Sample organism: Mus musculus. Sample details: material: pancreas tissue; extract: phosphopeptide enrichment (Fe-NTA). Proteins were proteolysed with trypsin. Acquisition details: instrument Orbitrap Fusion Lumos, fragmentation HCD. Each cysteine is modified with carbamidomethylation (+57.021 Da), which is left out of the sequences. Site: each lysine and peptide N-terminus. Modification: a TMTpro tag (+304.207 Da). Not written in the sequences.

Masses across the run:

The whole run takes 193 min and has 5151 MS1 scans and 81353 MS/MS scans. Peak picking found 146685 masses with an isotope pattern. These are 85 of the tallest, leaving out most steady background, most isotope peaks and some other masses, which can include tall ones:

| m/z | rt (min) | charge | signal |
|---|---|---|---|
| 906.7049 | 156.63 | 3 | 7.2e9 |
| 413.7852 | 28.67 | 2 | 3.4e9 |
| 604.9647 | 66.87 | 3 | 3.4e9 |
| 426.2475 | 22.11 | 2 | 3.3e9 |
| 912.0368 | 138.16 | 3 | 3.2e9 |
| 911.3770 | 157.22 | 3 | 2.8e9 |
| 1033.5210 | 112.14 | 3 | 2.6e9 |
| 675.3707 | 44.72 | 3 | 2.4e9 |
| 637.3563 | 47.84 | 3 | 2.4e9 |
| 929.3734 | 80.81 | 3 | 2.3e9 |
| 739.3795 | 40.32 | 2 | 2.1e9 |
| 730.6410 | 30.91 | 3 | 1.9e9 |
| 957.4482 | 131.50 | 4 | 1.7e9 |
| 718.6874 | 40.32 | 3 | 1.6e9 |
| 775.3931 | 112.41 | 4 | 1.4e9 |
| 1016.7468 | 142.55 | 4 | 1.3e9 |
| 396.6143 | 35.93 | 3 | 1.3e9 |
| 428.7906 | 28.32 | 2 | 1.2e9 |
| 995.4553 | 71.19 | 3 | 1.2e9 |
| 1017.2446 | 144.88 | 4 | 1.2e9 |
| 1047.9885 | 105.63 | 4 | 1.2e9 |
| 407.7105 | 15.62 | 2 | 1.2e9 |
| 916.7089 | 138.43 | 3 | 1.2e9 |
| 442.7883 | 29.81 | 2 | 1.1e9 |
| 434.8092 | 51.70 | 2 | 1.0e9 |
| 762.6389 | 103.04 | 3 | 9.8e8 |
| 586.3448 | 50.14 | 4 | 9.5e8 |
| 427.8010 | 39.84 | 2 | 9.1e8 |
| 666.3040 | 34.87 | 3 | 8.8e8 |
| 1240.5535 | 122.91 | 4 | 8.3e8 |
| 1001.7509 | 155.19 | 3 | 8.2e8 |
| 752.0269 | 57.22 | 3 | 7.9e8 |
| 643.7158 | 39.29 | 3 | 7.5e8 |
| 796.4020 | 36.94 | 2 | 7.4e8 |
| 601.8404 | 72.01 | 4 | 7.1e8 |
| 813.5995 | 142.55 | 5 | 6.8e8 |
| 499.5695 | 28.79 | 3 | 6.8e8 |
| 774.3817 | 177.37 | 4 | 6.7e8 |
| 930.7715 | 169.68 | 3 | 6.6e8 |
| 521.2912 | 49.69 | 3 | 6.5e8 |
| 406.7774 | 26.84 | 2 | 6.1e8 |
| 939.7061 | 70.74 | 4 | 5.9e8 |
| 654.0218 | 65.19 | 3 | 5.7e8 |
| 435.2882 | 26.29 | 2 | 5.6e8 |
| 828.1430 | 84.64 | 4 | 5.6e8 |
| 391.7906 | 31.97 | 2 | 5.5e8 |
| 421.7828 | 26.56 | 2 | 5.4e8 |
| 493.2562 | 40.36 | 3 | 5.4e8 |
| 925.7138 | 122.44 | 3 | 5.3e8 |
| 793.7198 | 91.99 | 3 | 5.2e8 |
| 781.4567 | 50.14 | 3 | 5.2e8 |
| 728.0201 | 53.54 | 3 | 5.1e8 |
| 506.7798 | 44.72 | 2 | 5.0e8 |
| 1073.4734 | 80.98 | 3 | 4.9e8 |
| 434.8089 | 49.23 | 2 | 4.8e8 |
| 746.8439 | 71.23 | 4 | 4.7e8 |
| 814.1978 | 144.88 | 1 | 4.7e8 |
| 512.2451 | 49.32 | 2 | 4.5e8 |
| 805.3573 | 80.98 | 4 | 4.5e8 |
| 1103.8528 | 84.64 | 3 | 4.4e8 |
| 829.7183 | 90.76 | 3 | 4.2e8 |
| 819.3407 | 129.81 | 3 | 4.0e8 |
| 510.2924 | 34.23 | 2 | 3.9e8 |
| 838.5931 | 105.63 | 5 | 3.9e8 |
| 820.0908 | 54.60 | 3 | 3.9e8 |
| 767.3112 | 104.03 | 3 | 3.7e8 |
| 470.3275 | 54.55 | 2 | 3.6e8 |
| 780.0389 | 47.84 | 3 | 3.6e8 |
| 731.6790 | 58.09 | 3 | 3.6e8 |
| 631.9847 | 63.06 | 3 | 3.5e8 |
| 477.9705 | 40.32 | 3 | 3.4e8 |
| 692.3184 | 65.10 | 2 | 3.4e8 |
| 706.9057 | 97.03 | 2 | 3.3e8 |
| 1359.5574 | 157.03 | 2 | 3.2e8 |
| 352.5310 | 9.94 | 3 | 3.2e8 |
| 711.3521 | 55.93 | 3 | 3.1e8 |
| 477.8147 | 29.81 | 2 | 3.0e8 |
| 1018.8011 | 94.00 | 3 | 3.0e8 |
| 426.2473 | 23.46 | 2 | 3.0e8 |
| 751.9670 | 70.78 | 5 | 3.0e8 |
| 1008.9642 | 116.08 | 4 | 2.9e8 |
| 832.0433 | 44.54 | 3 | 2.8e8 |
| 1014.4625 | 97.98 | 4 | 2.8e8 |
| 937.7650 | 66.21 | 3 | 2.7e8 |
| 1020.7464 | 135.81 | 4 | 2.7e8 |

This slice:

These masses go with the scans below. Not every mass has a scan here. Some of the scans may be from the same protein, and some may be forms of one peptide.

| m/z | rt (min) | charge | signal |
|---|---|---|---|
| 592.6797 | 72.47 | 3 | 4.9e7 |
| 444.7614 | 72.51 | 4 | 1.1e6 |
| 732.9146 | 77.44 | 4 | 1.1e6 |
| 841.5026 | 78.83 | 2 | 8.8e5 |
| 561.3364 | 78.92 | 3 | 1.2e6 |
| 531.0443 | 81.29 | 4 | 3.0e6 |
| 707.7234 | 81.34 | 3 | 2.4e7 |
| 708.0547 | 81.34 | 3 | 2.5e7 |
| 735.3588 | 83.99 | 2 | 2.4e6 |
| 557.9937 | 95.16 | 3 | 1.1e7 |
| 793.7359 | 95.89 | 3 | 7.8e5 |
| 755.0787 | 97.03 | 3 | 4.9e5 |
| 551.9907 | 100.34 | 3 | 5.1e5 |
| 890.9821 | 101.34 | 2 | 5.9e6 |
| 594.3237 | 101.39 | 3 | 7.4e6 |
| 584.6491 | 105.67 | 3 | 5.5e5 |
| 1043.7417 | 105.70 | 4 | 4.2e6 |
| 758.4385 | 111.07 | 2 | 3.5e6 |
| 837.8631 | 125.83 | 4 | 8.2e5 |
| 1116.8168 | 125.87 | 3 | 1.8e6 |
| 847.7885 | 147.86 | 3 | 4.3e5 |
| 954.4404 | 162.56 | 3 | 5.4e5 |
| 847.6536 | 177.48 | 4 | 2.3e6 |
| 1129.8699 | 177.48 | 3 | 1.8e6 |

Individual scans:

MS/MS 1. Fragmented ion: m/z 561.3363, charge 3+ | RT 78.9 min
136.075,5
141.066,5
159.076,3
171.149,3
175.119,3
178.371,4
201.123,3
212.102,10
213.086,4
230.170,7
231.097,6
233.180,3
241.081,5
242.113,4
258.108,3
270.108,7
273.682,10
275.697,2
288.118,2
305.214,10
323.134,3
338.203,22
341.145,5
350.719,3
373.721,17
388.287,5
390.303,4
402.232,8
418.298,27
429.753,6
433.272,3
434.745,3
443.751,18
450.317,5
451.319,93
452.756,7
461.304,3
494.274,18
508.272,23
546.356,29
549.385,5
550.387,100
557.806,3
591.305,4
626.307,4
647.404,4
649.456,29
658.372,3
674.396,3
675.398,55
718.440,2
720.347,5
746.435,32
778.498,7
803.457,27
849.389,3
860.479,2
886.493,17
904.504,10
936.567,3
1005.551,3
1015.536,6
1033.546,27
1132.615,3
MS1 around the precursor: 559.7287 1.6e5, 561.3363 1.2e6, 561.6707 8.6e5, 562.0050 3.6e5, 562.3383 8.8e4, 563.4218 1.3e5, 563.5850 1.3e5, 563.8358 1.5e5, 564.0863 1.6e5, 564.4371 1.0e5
What it could be:
1. IQEAGTEVVK (confident, 99%)
Peak identities:
mz,ion
141.066,GT-H2O internal
159.076,GT internal
213.086,TE-H2O internal
231.097,TE internal
258.108,QE internal
270.108,GTE-H2O internal
275.697,y2 2+
288.118,GTE internal
305.214,cleaved tag
390.303,a1
418.298,b1
451.319,y1
546.356,b2
550.387,y2
647.404,a3
649.456,y3
658.372,b3-NH3
675.398,b3
718.440,a4
746.435,b4
778.498,y4
803.457,b5
886.493,b6-H2O
904.504,b6
936.567,y6
1005.551,a7
1015.536,b7-H2O
1033.546,b7
1132.615,b8

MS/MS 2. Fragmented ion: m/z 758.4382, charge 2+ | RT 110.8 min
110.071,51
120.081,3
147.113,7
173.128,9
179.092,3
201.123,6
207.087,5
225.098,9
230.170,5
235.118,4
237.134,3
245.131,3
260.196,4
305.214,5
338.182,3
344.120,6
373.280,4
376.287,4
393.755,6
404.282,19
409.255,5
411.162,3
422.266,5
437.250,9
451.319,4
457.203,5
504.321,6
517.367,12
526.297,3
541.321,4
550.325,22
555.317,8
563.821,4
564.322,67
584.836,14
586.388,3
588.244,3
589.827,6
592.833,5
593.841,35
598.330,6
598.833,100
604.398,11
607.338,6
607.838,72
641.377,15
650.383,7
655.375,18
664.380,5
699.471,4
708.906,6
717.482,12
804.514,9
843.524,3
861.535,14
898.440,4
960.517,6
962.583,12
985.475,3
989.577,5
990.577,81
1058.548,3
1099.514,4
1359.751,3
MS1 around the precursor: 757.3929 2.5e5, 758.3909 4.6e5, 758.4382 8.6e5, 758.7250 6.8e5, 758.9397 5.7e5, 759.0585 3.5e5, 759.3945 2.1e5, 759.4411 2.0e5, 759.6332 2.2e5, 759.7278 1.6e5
What it could be:
1. VISLSGEHSIIG (confident, 99%)
Peak identities:
mz,ion
110.071,immonium H
173.128,IS-CO internal
201.123,IS internal
207.087,HS-H2O internal
225.098,HS internal
305.214,cleaved tag
338.182,HSI internal
376.287,a1
404.282,b1
411.162,SGEH internal
517.367,b2
526.297,y5
555.317,b8-H2O 2+
564.322,b8 2+
586.388,b3-H2O
598.833,b9-H2O 2+
604.398,b3
607.838,b9 2+
655.375,b10-H2O 2+
664.380,b10 2+
699.471,b4-H2O
717.482,b4
804.514,b5
843.524,b6-H2O
861.535,b6
962.583,a7
990.577,b7

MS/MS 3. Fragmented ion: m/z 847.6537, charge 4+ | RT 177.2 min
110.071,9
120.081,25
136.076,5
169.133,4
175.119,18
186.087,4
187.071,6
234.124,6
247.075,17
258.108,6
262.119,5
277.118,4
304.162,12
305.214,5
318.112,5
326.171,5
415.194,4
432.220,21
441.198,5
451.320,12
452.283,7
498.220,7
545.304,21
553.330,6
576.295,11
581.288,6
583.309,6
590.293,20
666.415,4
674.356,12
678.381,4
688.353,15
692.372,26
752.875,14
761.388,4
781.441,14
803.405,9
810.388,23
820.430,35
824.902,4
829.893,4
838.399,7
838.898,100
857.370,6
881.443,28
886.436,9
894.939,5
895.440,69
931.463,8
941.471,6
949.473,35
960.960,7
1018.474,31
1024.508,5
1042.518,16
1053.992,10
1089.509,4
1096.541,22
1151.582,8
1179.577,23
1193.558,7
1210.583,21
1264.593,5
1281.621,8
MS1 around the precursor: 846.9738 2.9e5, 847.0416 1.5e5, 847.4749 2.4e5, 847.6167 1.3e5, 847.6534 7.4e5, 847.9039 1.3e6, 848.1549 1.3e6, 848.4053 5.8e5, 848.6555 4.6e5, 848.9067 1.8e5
What it could be:
1. FTLDCTHPVEDGIMDAANFEQFLQER (confident, 99%)
Peak identities:
mz,ion
110.071,immonium H
120.081,immonium F
175.119,y1
186.087,AN internal
187.071,DA internal
234.124,NF-CO internal
247.075,MD internal
258.108,EQ internal
262.119,NF internal
277.118,FE internal
304.162,y2
305.214,cleaved tag
318.112,MDA internal
326.171,PVE internal
415.194,y3-NH3
432.220,y3
441.198,PVED internal
452.283,b1
498.220,PVEDG internal
545.304,y4
553.330,b2
581.288,b7-H2O 2+
590.293,b7 2+
666.415,b3
674.356,y5-H2O
688.353,b9 2+
692.372,y5
752.875,b10 2+
781.441,b4
803.405,y6-NH3
810.388,b11 2+
820.430,y6
829.893,b12-H2O 2+
838.898,b12 2+
886.436,b13-H2O 2+
895.440,b13 2+
931.463,y7-H2O
941.471,b5
949.473,y7
960.960,b14 2+
1018.474,b15 2+
1024.508,b6-H2O
1042.518,b6
1053.992,b16 2+
1089.509,b17 2+
1096.541,y8
1151.582,a7
1179.577,b7
1193.558,y9-NH3
1210.583,y9
1264.593,y10-NH3
1281.621,y10

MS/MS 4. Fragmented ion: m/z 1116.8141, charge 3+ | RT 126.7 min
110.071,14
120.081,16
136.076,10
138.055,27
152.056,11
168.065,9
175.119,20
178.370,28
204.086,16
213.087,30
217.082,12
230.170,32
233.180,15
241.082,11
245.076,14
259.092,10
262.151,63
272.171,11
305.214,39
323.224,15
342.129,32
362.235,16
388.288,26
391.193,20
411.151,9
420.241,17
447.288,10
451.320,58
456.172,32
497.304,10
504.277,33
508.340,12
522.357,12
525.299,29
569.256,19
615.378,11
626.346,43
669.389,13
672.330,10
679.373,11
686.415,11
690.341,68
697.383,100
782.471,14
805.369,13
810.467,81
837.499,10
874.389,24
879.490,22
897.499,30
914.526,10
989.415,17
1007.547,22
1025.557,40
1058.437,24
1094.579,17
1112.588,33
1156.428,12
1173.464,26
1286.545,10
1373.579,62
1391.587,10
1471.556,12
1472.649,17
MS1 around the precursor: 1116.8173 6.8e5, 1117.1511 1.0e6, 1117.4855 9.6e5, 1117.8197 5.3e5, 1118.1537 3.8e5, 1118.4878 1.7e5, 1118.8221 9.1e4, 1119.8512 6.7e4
What it could be:
1. GYTALSQSPDENLVSLDS(ph)DS(ph)DGELESR (fairly confident, 95%)
Peak identities:
mz,ion
136.076,immonium Y
175.119,y1
213.087,PD internal
217.082,ES internal
245.076,DE internal
262.151,y2
305.214,cleaved tag
342.129,PDE internal
362.235,b1
391.193,y3
456.172,PDEN internal
497.304,a2
504.277,y4
525.299,b2
569.256,PDENL internal
626.346,b3
669.389,a4
672.330,y6-H2O
679.373,b4-H2O
690.341,y6
697.383,b4
782.471,a5
805.369,y7
810.467,b5
874.389,y8-H3PO4
879.490,b6-H2O
897.499,b6
989.415,y9-H3PO4
1007.547,b7-H2O
1025.557,b7
1094.579,b8-H2O
1112.588,b8
1471.556,y13-H3PO4

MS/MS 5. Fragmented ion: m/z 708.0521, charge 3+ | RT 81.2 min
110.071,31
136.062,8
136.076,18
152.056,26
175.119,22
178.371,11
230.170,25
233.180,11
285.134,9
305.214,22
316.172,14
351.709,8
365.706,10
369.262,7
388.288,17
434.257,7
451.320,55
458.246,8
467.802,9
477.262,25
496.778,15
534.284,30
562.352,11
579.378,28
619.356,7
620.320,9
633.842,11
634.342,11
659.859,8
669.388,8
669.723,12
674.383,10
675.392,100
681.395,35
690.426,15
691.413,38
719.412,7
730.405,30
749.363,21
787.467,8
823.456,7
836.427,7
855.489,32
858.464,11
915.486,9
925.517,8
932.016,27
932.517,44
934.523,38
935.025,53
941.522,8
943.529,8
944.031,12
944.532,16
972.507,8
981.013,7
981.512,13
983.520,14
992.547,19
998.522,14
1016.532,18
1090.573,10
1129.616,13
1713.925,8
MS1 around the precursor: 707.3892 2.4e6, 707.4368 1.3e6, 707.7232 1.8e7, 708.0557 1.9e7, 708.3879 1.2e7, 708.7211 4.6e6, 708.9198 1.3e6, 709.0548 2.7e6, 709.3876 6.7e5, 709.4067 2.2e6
What it could be:
1. GDGPVQGTIHFEQK isolated at M+1 (fairly confident, 85%)
Peak identities:
mz,ion
110.071,immonium H
305.214,cleaved tag
451.320,y1
477.262,b2
496.778,y5 2+
534.284,b3
562.352,y2-NH3
579.378,y2
633.842,b10 2+
634.342,b10 2+ isotope
730.405,b5
855.489,y4
858.464,b6
915.486,b7
992.547,y5
998.522,b8-H2O
1016.532,b8
1129.616,b9

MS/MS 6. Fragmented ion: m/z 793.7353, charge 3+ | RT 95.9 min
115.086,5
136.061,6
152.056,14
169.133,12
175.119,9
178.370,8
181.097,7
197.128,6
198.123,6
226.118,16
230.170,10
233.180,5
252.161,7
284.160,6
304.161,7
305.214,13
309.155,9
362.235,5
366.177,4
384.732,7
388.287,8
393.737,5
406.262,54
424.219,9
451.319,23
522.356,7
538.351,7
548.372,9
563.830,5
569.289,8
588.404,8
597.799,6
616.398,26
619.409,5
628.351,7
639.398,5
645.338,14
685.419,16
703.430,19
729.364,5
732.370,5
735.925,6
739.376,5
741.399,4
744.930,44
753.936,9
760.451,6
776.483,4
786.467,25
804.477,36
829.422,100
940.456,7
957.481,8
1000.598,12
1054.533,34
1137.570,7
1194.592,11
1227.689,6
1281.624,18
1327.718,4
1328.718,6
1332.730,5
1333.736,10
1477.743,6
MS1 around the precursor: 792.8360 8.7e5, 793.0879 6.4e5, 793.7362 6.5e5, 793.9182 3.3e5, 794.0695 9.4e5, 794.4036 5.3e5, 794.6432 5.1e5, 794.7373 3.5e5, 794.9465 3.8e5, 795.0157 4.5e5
What it could be:
1. TPISTPVSGT(ph)PQPSPMIER (confident, 98%)
Peak identities:
mz,ion
169.133,PV-CO internal
175.119,y1
197.128,PV internal
198.123,PQ-CO internal
226.118,PQ internal
284.160,PVS internal
304.161,y2
305.214,cleaved tag
406.262,b1
569.289,y10-H3PO4 2+
588.404,a3
597.799,y11-H3PO4 2+
616.398,b3
645.338,y5
685.419,b4-H2O
703.430,b4
732.370,y6
739.376,y14-H3PO4 2+
776.483,a5
786.467,b5-H2O
804.477,b5
829.422,y7
940.456,y8-NH3
957.481,y8
1000.598,b7
1054.533,y9
1137.570,y10-H3PO4
1194.592,y11-H3PO4
1227.689,b10-H3PO4
1281.624,y12-H3PO4
1477.743,y14-H3PO4

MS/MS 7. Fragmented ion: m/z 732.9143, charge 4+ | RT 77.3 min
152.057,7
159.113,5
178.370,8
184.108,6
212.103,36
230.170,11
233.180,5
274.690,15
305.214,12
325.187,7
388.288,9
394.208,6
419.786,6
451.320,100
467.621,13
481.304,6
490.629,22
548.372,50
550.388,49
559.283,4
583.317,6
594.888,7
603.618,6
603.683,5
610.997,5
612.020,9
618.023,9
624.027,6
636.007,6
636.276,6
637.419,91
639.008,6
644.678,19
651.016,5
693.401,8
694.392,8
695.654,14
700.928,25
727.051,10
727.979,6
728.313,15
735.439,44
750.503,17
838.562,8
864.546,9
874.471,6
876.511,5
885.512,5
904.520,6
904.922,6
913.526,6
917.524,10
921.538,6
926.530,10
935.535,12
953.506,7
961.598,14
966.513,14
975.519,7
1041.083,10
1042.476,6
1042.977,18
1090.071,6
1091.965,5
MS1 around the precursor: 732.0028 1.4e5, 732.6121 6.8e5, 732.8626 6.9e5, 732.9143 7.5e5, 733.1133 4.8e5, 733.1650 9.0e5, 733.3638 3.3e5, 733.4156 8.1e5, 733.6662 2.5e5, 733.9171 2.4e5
What it could be:
1. TKPPRPDS(ph)PTTTPNISVK (confident, 98%)
Peak identities:
mz,ion
184.108,PN-CO internal
212.103,PN internal
305.214,cleaved tag
325.187,PNI internal
419.786,b2 2+
451.320,y1
467.621,b7 3+
481.304,y6 2+
550.388,y2
594.888,b5 2+
637.419,y3
700.928,b7 2+
727.051,b14 3+
735.439,b8-H3PO4 2+
750.503,y4
838.562,b2
864.546,y5
874.471,b10-H2O 2+
935.535,b12-H3PO4 2+
961.598,y6
975.519,b12-H2O 2+
1041.083,b14-H3PO4 2+
1090.071,b14 2+

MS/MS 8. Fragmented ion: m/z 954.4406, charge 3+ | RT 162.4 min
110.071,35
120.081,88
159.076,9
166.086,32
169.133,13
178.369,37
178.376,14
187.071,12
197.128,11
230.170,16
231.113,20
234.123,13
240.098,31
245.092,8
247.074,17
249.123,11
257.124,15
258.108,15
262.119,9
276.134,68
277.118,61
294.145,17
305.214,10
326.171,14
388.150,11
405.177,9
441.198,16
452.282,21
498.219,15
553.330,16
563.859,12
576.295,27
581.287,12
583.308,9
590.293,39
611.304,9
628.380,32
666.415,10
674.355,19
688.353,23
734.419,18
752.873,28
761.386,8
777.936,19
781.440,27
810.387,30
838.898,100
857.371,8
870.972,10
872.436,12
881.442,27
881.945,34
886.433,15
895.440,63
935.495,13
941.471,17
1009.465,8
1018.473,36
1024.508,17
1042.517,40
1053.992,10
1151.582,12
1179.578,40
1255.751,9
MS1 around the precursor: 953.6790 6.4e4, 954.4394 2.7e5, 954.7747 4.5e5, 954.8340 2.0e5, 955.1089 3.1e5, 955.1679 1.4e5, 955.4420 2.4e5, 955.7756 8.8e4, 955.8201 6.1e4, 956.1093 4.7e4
Against scan 3, this peptide measures about 526.29 Da lighter. Shared peaks include scan 3's b7 2+, b9 2+, b10 2+, b11 2+, b12 2+, b13 2+, b15 2+ and b16 2+. Moved by the same mass: that scan's y5 to 166.086 (y1 here), y6 to 294.145 (y2 here).
What it could be:
1. FTLDCTHPVEDGIMDAANFEQF (confident, 99%)
Peak identities:
mz,ion
110.071,immonium H
120.081,immonium F
159.076,DA-CO internal
166.086,y1
169.133,PV-CO internal
187.071,DA internal
197.128,PV internal
234.123,NF-CO internal
240.098,EQ-H2O internal
247.074,MD internal
257.124,AAN internal
258.108,EQ internal
262.119,NF internal
276.134,y2-H2O
277.118,y2-NH3
294.145,y2
305.214,cleaved tag
326.171,PVE internal
405.177,y3-H2O
441.198,PVED internal
452.282,b1
498.219,PVEDG internal
553.330,b2
581.287,b7-H2O 2+
590.293,b7 2+
611.304,PVEDGI internal
666.415,b3
688.353,b9 2+
752.873,b10 2+
781.440,b4
810.387,b11 2+
838.898,b12 2+
886.433,b13-H2O 2+
895.440,b13 2+
941.471,b5
1009.465,b15-H2O 2+
1018.473,b15 2+
1024.508,b6-H2O
1042.517,b6
1053.992,b16 2+
1151.582,a7
1179.578,b7

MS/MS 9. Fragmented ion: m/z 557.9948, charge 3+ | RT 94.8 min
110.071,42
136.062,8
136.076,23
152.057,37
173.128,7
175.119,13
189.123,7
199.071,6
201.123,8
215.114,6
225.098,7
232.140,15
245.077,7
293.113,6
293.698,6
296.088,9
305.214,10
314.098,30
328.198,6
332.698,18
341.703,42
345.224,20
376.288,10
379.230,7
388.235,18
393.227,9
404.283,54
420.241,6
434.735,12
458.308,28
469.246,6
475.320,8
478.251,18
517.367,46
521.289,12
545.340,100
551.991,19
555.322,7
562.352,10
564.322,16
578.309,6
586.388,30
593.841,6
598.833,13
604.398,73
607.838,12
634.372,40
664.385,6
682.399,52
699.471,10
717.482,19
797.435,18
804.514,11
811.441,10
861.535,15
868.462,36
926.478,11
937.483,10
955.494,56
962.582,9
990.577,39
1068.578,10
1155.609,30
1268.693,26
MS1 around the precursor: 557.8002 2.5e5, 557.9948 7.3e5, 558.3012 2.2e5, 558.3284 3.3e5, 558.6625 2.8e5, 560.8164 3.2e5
Compared with scan 2, this peptide measures about 156.10 Da heavier. Recurring here: that scan's b3, b4, b5, b6, b7, b8 2+, b9 2+ and b10 2+. Shifted by that mass: scan 2's y5 to 682.399 (y6 here).
What it could be:
1. VISLSGEHSIIGR (confident, 99%)
Peak identities:
mz,ion
110.071,immonium H
173.128,IS-CO internal
175.119,y1
201.123,IS internal
215.114,y2-NH3
225.098,HS internal
232.140,y2
305.214,cleaved tag
328.198,y3-NH3
332.698,y6-H2O 2+
341.703,y6 2+
345.224,y3
376.288,a1
404.283,b1
434.735,y8 2+
458.308,y4
469.246,y9-H2O 2+
478.251,y9 2+
517.367,b2
545.340,y5
551.991,parent-H2O 3+
555.322,b8-H2O 2+
564.322,b8 2+
578.309,y11 2+
586.388,b3-H2O
598.833,b9-H2O 2+
604.398,b3
607.838,b9 2+
664.385,b10 2+
682.399,y6
699.471,b4-H2O
717.482,b4
804.514,b5
811.441,y7
861.535,b6
868.462,y8
937.483,y9-H2O
955.494,y9
962.582,a7
990.577,b7
1068.578,y10
1155.609,y11
1268.693,y12

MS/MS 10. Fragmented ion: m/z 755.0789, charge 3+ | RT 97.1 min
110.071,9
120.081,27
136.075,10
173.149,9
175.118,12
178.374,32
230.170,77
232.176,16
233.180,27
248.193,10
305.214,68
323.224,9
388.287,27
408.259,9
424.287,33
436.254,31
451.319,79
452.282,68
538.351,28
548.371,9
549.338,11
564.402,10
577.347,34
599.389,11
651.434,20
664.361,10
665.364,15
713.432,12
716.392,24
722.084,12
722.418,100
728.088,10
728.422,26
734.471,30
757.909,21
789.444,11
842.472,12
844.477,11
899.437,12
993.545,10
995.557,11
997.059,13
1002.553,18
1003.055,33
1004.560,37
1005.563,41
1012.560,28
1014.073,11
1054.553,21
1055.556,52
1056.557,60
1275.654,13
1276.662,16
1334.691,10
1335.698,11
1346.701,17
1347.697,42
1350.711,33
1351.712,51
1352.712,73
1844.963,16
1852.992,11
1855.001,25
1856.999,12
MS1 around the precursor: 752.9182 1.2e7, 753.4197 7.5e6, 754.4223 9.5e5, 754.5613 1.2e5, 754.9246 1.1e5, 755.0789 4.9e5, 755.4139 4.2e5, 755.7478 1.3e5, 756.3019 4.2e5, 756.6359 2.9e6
What it could be:
1. MIGKDYDT(ph)LSK (confident, 99%)
Peak identities:
mz,ion
136.075,immonium Y
305.214,cleaved tag
408.259,a1
436.254,b1
451.319,y1
538.351,y2
549.338,b2
577.347,b5 2+
651.434,y3
716.392,b7 2+
722.418,parent-H3PO4 3+
734.471,y4-H3PO4
757.909,b8-H3PO4 2+
1012.560,y6-H3PO4

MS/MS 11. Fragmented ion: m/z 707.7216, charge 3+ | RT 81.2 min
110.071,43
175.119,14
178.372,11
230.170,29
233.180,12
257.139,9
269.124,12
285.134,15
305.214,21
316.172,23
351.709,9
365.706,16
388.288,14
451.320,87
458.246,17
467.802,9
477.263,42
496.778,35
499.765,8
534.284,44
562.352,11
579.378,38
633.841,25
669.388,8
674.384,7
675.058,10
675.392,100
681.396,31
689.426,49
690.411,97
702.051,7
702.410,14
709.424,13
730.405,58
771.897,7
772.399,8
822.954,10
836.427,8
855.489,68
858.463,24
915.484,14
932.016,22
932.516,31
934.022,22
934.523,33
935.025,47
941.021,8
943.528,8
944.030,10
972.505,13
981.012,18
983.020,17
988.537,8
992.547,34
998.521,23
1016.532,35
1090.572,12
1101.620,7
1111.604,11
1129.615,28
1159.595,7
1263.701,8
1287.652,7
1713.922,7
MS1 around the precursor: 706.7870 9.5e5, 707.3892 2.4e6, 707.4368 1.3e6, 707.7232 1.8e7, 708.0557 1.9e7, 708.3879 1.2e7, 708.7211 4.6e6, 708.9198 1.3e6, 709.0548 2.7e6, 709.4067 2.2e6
What it could be:
1. GDGPVQGTIHFEQK (confident, 99%)
Peak identities:
mz,ion
110.071,immonium H
257.139,HF-CO internal
285.134,HF internal
305.214,cleaved tag
451.320,y1
477.263,b2
496.778,y5 2+
534.284,b3
562.352,y2-NH3
579.378,y2
633.841,b10 2+
690.411,y3-H2O
702.051,parent-NH3 3+
702.410,a5
730.405,b5
771.897,b12 2+
772.399,b12 2+ isotope
822.954,y12 2+
855.489,y4
858.463,b6
915.484,b7
988.537,a8
992.547,y5
998.521,b8-H2O
1016.532,b8
1101.620,a9
1111.604,b9-H2O
1129.615,b9
1263.701,y8

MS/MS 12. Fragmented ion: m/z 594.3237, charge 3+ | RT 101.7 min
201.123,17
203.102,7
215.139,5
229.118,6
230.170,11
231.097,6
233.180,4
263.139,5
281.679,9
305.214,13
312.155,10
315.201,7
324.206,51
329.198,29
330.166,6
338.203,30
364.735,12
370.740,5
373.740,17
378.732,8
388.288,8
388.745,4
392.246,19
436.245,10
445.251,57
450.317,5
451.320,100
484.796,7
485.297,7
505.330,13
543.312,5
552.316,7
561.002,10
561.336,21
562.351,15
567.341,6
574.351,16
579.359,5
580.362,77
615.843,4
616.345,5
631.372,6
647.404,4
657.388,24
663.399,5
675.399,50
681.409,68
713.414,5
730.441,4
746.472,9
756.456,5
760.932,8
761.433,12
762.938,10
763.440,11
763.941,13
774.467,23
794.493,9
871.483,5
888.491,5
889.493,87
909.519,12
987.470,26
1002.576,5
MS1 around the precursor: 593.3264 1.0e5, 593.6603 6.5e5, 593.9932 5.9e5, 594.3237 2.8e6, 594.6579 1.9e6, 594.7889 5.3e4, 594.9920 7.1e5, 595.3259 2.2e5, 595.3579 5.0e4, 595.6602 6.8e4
What it could be:
1. SIS(ph)TVDLTEK (fairly confident, 85%)
2. SIST(ph)VDLTEK (doubtful, 15%)
Positional isomers that this scan does not fully resolve.
Peak identities for the leading candidate:
mz,ion
201.123,TV internal
203.102,TE-CO internal
215.139,LT internal
229.118,DL internal
231.097,TE internal
281.679,y2-H2O 2+
305.214,cleaved tag
312.155,DLT-H2O internal
330.166,DLT internal
388.745,y4-H2O 2+
392.246,b1
451.320,y1
505.330,b2
562.351,y2-H2O
574.351,b3-H3PO4
580.362,y2
663.399,y3-H2O
675.399,b4-H3PO4
681.409,y3
774.467,b5-H3PO4
794.493,y4
889.493,b6-H3PO4
909.519,y5
987.470,b6
1002.576,b7-H3PO4

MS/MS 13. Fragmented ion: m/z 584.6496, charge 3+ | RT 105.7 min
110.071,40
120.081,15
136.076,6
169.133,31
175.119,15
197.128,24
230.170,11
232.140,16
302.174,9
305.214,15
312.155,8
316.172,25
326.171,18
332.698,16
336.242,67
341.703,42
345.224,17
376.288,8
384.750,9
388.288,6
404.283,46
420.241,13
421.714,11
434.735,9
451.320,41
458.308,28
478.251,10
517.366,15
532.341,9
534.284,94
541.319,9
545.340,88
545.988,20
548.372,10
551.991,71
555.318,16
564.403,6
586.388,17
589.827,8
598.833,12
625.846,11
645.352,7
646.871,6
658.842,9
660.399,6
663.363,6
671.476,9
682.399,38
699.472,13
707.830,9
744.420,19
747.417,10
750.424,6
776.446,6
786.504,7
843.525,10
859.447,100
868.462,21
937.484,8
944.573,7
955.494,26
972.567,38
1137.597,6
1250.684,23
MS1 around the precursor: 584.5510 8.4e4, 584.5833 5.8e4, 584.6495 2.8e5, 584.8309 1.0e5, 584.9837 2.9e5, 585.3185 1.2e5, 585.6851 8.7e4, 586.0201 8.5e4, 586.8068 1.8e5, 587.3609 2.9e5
Compared with scan 9, the neutral mass is about 79.96 Da heavier. The peaks in common include that scan's y4, y5, y6, y6 2+, y8, y8 2+, y9 and y9 2+.
What it could be:
1. VIS(ph)LSGEHSIIGR (confident, 99%)
Peak identities:
mz,ion
110.071,immonium H
175.119,y1
232.140,y2
305.214,cleaved tag
332.698,y6-H2O 2+
341.703,y6 2+
345.224,y3
376.288,a1
404.283,b1
434.735,y8 2+
458.308,y4
478.251,y9 2+
517.366,b2
545.340,y5
551.991,parent-H3PO4 3+
555.318,b8-H3PO4 2+
586.388,b3-H3PO4
598.833,b9-H3PO4 2+
625.846,y12-H3PO4 2+
682.399,y6
699.472,b4-H3PO4
786.504,b5-H3PO4
843.525,b6-H3PO4
868.462,y8
937.484,y9-H2O
955.494,y9
972.567,b7-H3PO4
1137.597,y11-H3PO4
1250.684,y12-H3PO4

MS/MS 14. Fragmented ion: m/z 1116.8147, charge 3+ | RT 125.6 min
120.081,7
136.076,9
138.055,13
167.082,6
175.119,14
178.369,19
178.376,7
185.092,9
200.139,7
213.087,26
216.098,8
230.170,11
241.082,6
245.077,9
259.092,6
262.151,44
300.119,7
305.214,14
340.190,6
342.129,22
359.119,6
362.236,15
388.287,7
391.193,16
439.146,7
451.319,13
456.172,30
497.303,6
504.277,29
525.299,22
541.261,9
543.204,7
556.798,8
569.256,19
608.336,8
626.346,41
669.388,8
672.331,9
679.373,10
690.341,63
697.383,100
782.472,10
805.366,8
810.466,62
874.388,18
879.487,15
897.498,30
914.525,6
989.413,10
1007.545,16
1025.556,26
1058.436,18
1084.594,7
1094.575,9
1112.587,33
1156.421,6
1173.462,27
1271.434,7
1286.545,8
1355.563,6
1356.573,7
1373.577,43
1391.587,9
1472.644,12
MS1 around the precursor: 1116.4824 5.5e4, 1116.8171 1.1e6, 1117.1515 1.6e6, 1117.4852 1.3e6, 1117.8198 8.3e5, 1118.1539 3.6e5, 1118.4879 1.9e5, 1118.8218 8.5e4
Same precursor as scan 4. The peaks in common include scan 4's b7, b8, y1, y2, y3, y4, y6 and y7.
What it could be:
1. GYTALSQSPDENLVSLDS(ph)DS(ph)DGELESR (fairly confident, 95%)
Peak identities:
mz,ion
136.076,immonium Y
167.082,SP-H2O internal
175.119,y1
185.092,SP internal
213.087,PD internal
216.098,SQ internal
245.077,DE internal
262.151,y2
300.119,SPD internal
305.214,cleaved tag
342.129,PDE internal
359.119,DEN internal
362.236,b1
391.193,y3
456.172,PDEN internal
497.303,a2
504.277,y4
525.299,b2
569.256,PDENL internal
608.336,b3-H2O
626.346,b3
669.388,a4
672.331,y6-H2O
679.373,b4-H2O
690.341,y6
697.383,b4
782.472,a5
805.366,y7
810.466,b5
874.388,y8-H3PO4
879.487,b6-H2O
897.498,b6
989.413,y9-H3PO4
1007.545,b7-H2O
1025.556,b7
1084.594,a8
1094.575,b8-H2O
1112.587,b8
1156.421,y10-H3PO4
1271.434,y11-H3PO4

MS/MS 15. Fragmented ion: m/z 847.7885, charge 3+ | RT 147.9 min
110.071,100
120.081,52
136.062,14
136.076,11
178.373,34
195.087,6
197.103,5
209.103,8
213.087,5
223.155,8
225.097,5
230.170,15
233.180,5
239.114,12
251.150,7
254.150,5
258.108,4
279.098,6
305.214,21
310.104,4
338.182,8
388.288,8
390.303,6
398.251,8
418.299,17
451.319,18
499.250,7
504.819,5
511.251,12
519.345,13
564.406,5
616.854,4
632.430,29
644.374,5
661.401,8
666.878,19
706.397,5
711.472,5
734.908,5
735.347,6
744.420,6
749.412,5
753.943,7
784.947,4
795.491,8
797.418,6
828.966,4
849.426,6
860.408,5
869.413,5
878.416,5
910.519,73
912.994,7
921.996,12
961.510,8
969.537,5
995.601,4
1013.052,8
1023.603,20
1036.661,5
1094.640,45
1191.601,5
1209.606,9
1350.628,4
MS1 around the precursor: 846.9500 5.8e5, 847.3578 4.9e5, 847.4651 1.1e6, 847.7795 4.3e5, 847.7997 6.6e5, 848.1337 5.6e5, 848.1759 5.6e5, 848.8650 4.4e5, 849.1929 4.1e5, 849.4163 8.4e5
What it could be:
1. LTLYDIAHTPGVAADLSHIET (confident, 99%)
Peak identities:
mz,ion
110.071,immonium H
136.076,immonium Y
197.103,SH-CO internal
209.103,AH internal
223.155,HI-CO internal
225.097,SH internal
239.114,HT internal
251.150,HI internal
254.150,PGV internal
258.108,AAD internal
279.098,YD internal
305.214,cleaved tag
338.182,LSH internal
390.303,a1
418.299,b1
499.250,y4
511.251,PGVAAD internal
519.345,b2
632.430,b3
666.878,b9 2+
706.397,b10-H2O 2+
734.908,b11-H2O 2+
795.491,b4
828.966,b13 2+
910.519,b5
912.994,b15-H2O 2+
921.996,b15 2+
969.537,b16-H2O 2+
1013.052,b17-H2O 2+
1023.603,b6
1094.640,b7
1191.601,y12-H2O
1209.606,y12

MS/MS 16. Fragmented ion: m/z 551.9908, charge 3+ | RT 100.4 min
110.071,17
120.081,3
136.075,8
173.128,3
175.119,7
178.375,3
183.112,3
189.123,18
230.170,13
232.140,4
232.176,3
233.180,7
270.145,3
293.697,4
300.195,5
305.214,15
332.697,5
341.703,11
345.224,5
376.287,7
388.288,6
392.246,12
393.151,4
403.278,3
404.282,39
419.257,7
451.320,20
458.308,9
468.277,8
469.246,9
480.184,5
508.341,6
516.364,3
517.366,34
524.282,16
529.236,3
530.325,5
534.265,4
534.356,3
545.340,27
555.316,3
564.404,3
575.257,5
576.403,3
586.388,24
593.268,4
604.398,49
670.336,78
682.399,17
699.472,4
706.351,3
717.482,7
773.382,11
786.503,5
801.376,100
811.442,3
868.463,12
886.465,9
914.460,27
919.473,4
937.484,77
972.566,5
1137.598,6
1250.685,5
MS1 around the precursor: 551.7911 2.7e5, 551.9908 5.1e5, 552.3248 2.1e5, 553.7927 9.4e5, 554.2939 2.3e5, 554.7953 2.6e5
Relative to scan 9, this peptide measures about 18.01 Da lighter. Shared peaks include that scan's y2, y3, y4, y5, y6, y6 2+, y7 and y8. Shifted by that mass, divided by the ion's charge: that scan's b5 to 786.503, b7 to 972.566, b8 2+ to 555.316, y9 to 937.484, y9 2+ to 469.246.
What it could be:
1. VISLS(-h2o)GEHSIIGR (fairly confident, 90%)
Peak identities:
mz,ion
110.071,immonium H
175.119,y1
183.112,LS(-h2o) internal
232.140,y2
270.145,SLS(-h2o) internal
305.214,cleaved tag
332.697,y6-H2O 2+
341.703,y6 2+
345.224,y3
376.287,a1
393.151,S(-h2o)GEH internal
404.282,b1
458.308,y4
469.246,y9 2+
517.366,b2
545.340,y5
555.316,b8 2+
576.403,a3
586.388,b3-H2O
604.398,b3
682.399,y6
699.472,b4-H2O
717.482,b4
786.503,b5
811.442,y7
868.463,y8
919.473,y9-H2O
937.484,y9
972.566,b7
1137.598,y11
1250.685,y12

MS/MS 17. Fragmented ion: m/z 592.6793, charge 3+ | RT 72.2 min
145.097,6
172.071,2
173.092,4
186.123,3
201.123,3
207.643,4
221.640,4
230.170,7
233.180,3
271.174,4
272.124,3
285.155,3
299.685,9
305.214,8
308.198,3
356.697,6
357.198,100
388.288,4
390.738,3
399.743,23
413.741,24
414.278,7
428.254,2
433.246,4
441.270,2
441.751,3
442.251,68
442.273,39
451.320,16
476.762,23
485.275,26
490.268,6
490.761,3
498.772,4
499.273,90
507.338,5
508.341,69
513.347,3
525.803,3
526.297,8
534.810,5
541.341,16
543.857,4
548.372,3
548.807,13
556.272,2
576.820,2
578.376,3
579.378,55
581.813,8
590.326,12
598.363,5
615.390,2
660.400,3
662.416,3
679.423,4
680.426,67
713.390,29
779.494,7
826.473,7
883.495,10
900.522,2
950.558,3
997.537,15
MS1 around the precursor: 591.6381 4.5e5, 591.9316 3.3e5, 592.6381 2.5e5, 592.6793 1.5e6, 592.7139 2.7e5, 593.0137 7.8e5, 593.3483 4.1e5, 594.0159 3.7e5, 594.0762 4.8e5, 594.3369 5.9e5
What it could be:
1. HVGDLGNVTAGK (confident, 99%)
Peak identities:
mz,ion
145.097,TA-CO internal
172.071,GN internal
173.092,TA internal
201.123,VT internal
221.640,b1 2+
271.174,b2 2+
272.124,VGD internal
285.155,LGN internal
299.685,b3 2+
305.214,cleaved tag
357.198,b4 2+
413.741,b5 2+
414.278,a1
433.246,b6-H2O 2+
442.251,b6 2+
442.273,b1
451.320,y1
490.268,b7-H2O 2+
490.761,b7-NH3 2+
499.273,b7 2+
508.341,y2
513.347,a2
541.341,b2
548.807,b8 2+
579.378,y3
590.326,b9-H2O 2+
598.363,b3
662.416,y4-H2O
680.426,y4
713.390,b4
779.494,y5
826.473,b5
883.495,b6
950.558,y7
997.537,b7

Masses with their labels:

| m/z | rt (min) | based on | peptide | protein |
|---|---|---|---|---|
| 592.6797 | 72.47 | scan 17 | HVGDLGNVTAGK | Sod1 |
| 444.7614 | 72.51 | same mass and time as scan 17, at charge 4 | HVGDLGNVTAGK | Sod1 |
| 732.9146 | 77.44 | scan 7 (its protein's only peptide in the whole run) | TKPPRPDS(ph)PTTTPNISVK | Elf1 (rests on one peptide) |
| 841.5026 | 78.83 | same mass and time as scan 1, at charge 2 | IQEAGTEVVK | Mdh2 |
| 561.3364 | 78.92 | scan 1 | IQEAGTEVVK | Mdh2 |
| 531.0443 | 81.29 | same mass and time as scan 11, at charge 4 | GDGPVQGTIHFEQK | Sod1 |
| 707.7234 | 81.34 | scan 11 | GDGPVQGTIHFEQK | Sod1 |
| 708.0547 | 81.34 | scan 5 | GDGPVQGTIHFEQK isolated at M+1 | Sod1 |
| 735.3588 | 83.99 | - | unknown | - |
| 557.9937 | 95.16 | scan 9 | VISLSGEHSIIGR | Sod1 |
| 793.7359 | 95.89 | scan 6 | TPISTPVSGT(ph)PQPSPMIER | Baiap2l1 |
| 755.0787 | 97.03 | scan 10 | MIGKDYDT(ph)LSK | Baiap2l1 |
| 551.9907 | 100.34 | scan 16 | VISLS(-h2o)GEHSIIGR | Sod1 |
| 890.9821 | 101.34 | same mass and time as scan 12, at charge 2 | SIS(ph)TVDLTEK (site uncertain) | Baiap2l1 |
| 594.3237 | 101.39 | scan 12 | SIS(ph)TVDLTEK (site uncertain) | Baiap2l1 |
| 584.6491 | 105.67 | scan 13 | VIS(ph)LSGEHSIIGR | Sod1 |
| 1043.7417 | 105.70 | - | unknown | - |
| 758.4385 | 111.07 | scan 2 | VISLSGEHSIIG | Sod1 |
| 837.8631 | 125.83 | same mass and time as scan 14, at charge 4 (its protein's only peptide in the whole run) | GYTALSQSPDENLVSLDS(ph)DS(ph)DGELESR | Fam219b (rests on one peptide) |
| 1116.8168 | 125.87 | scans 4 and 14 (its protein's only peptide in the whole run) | GYTALSQSPDENLVSLDS(ph)DS(ph)DGELESR | Fam219b (rests on one peptide) |
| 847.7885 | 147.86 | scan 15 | LTLYDIAHTPGVAADLSHIET | Mdh2 |
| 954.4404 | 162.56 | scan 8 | FTLDCTHPVEDGIMDAANFEQF | Rpl22 |
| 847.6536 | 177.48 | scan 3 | FTLDCTHPVEDGIMDAANFEQFLQER | Rpl22 |
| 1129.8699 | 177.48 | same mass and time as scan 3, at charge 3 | FTLDCTHPVEDGIMDAANFEQFLQER | Rpl22 |

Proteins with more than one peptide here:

- Scans 1 and 15: 2 peptides of Malate dehydrogenase, mitochondrial (Mdh2, P08249). These scans cover residues 53-73 and 230-239 of its 338 residues.
- Scans 2, 5, 9, 11, 13, 16 and 17: 4 peptides of Superoxide dismutase [Cu-Zn] (Sod1, P08228). These scans cover residues 11-24, 81-92 and 104-116 of its 154 residues.
- Scans 3 and 8: 2 peptides of Large ribosomal subunit protein eL22 (Rpl22, P67984). These scans cover residues 21-46 of its 128 residues.
- Scans 6, 10 and 12: 3 peptides of BAR/IMD domain-containing adapter protein 2-like 1 (Baiap2l1, Q9DBJ3). These scans cover residues 248-266, 269-279 and 419-428 of its 514 residues.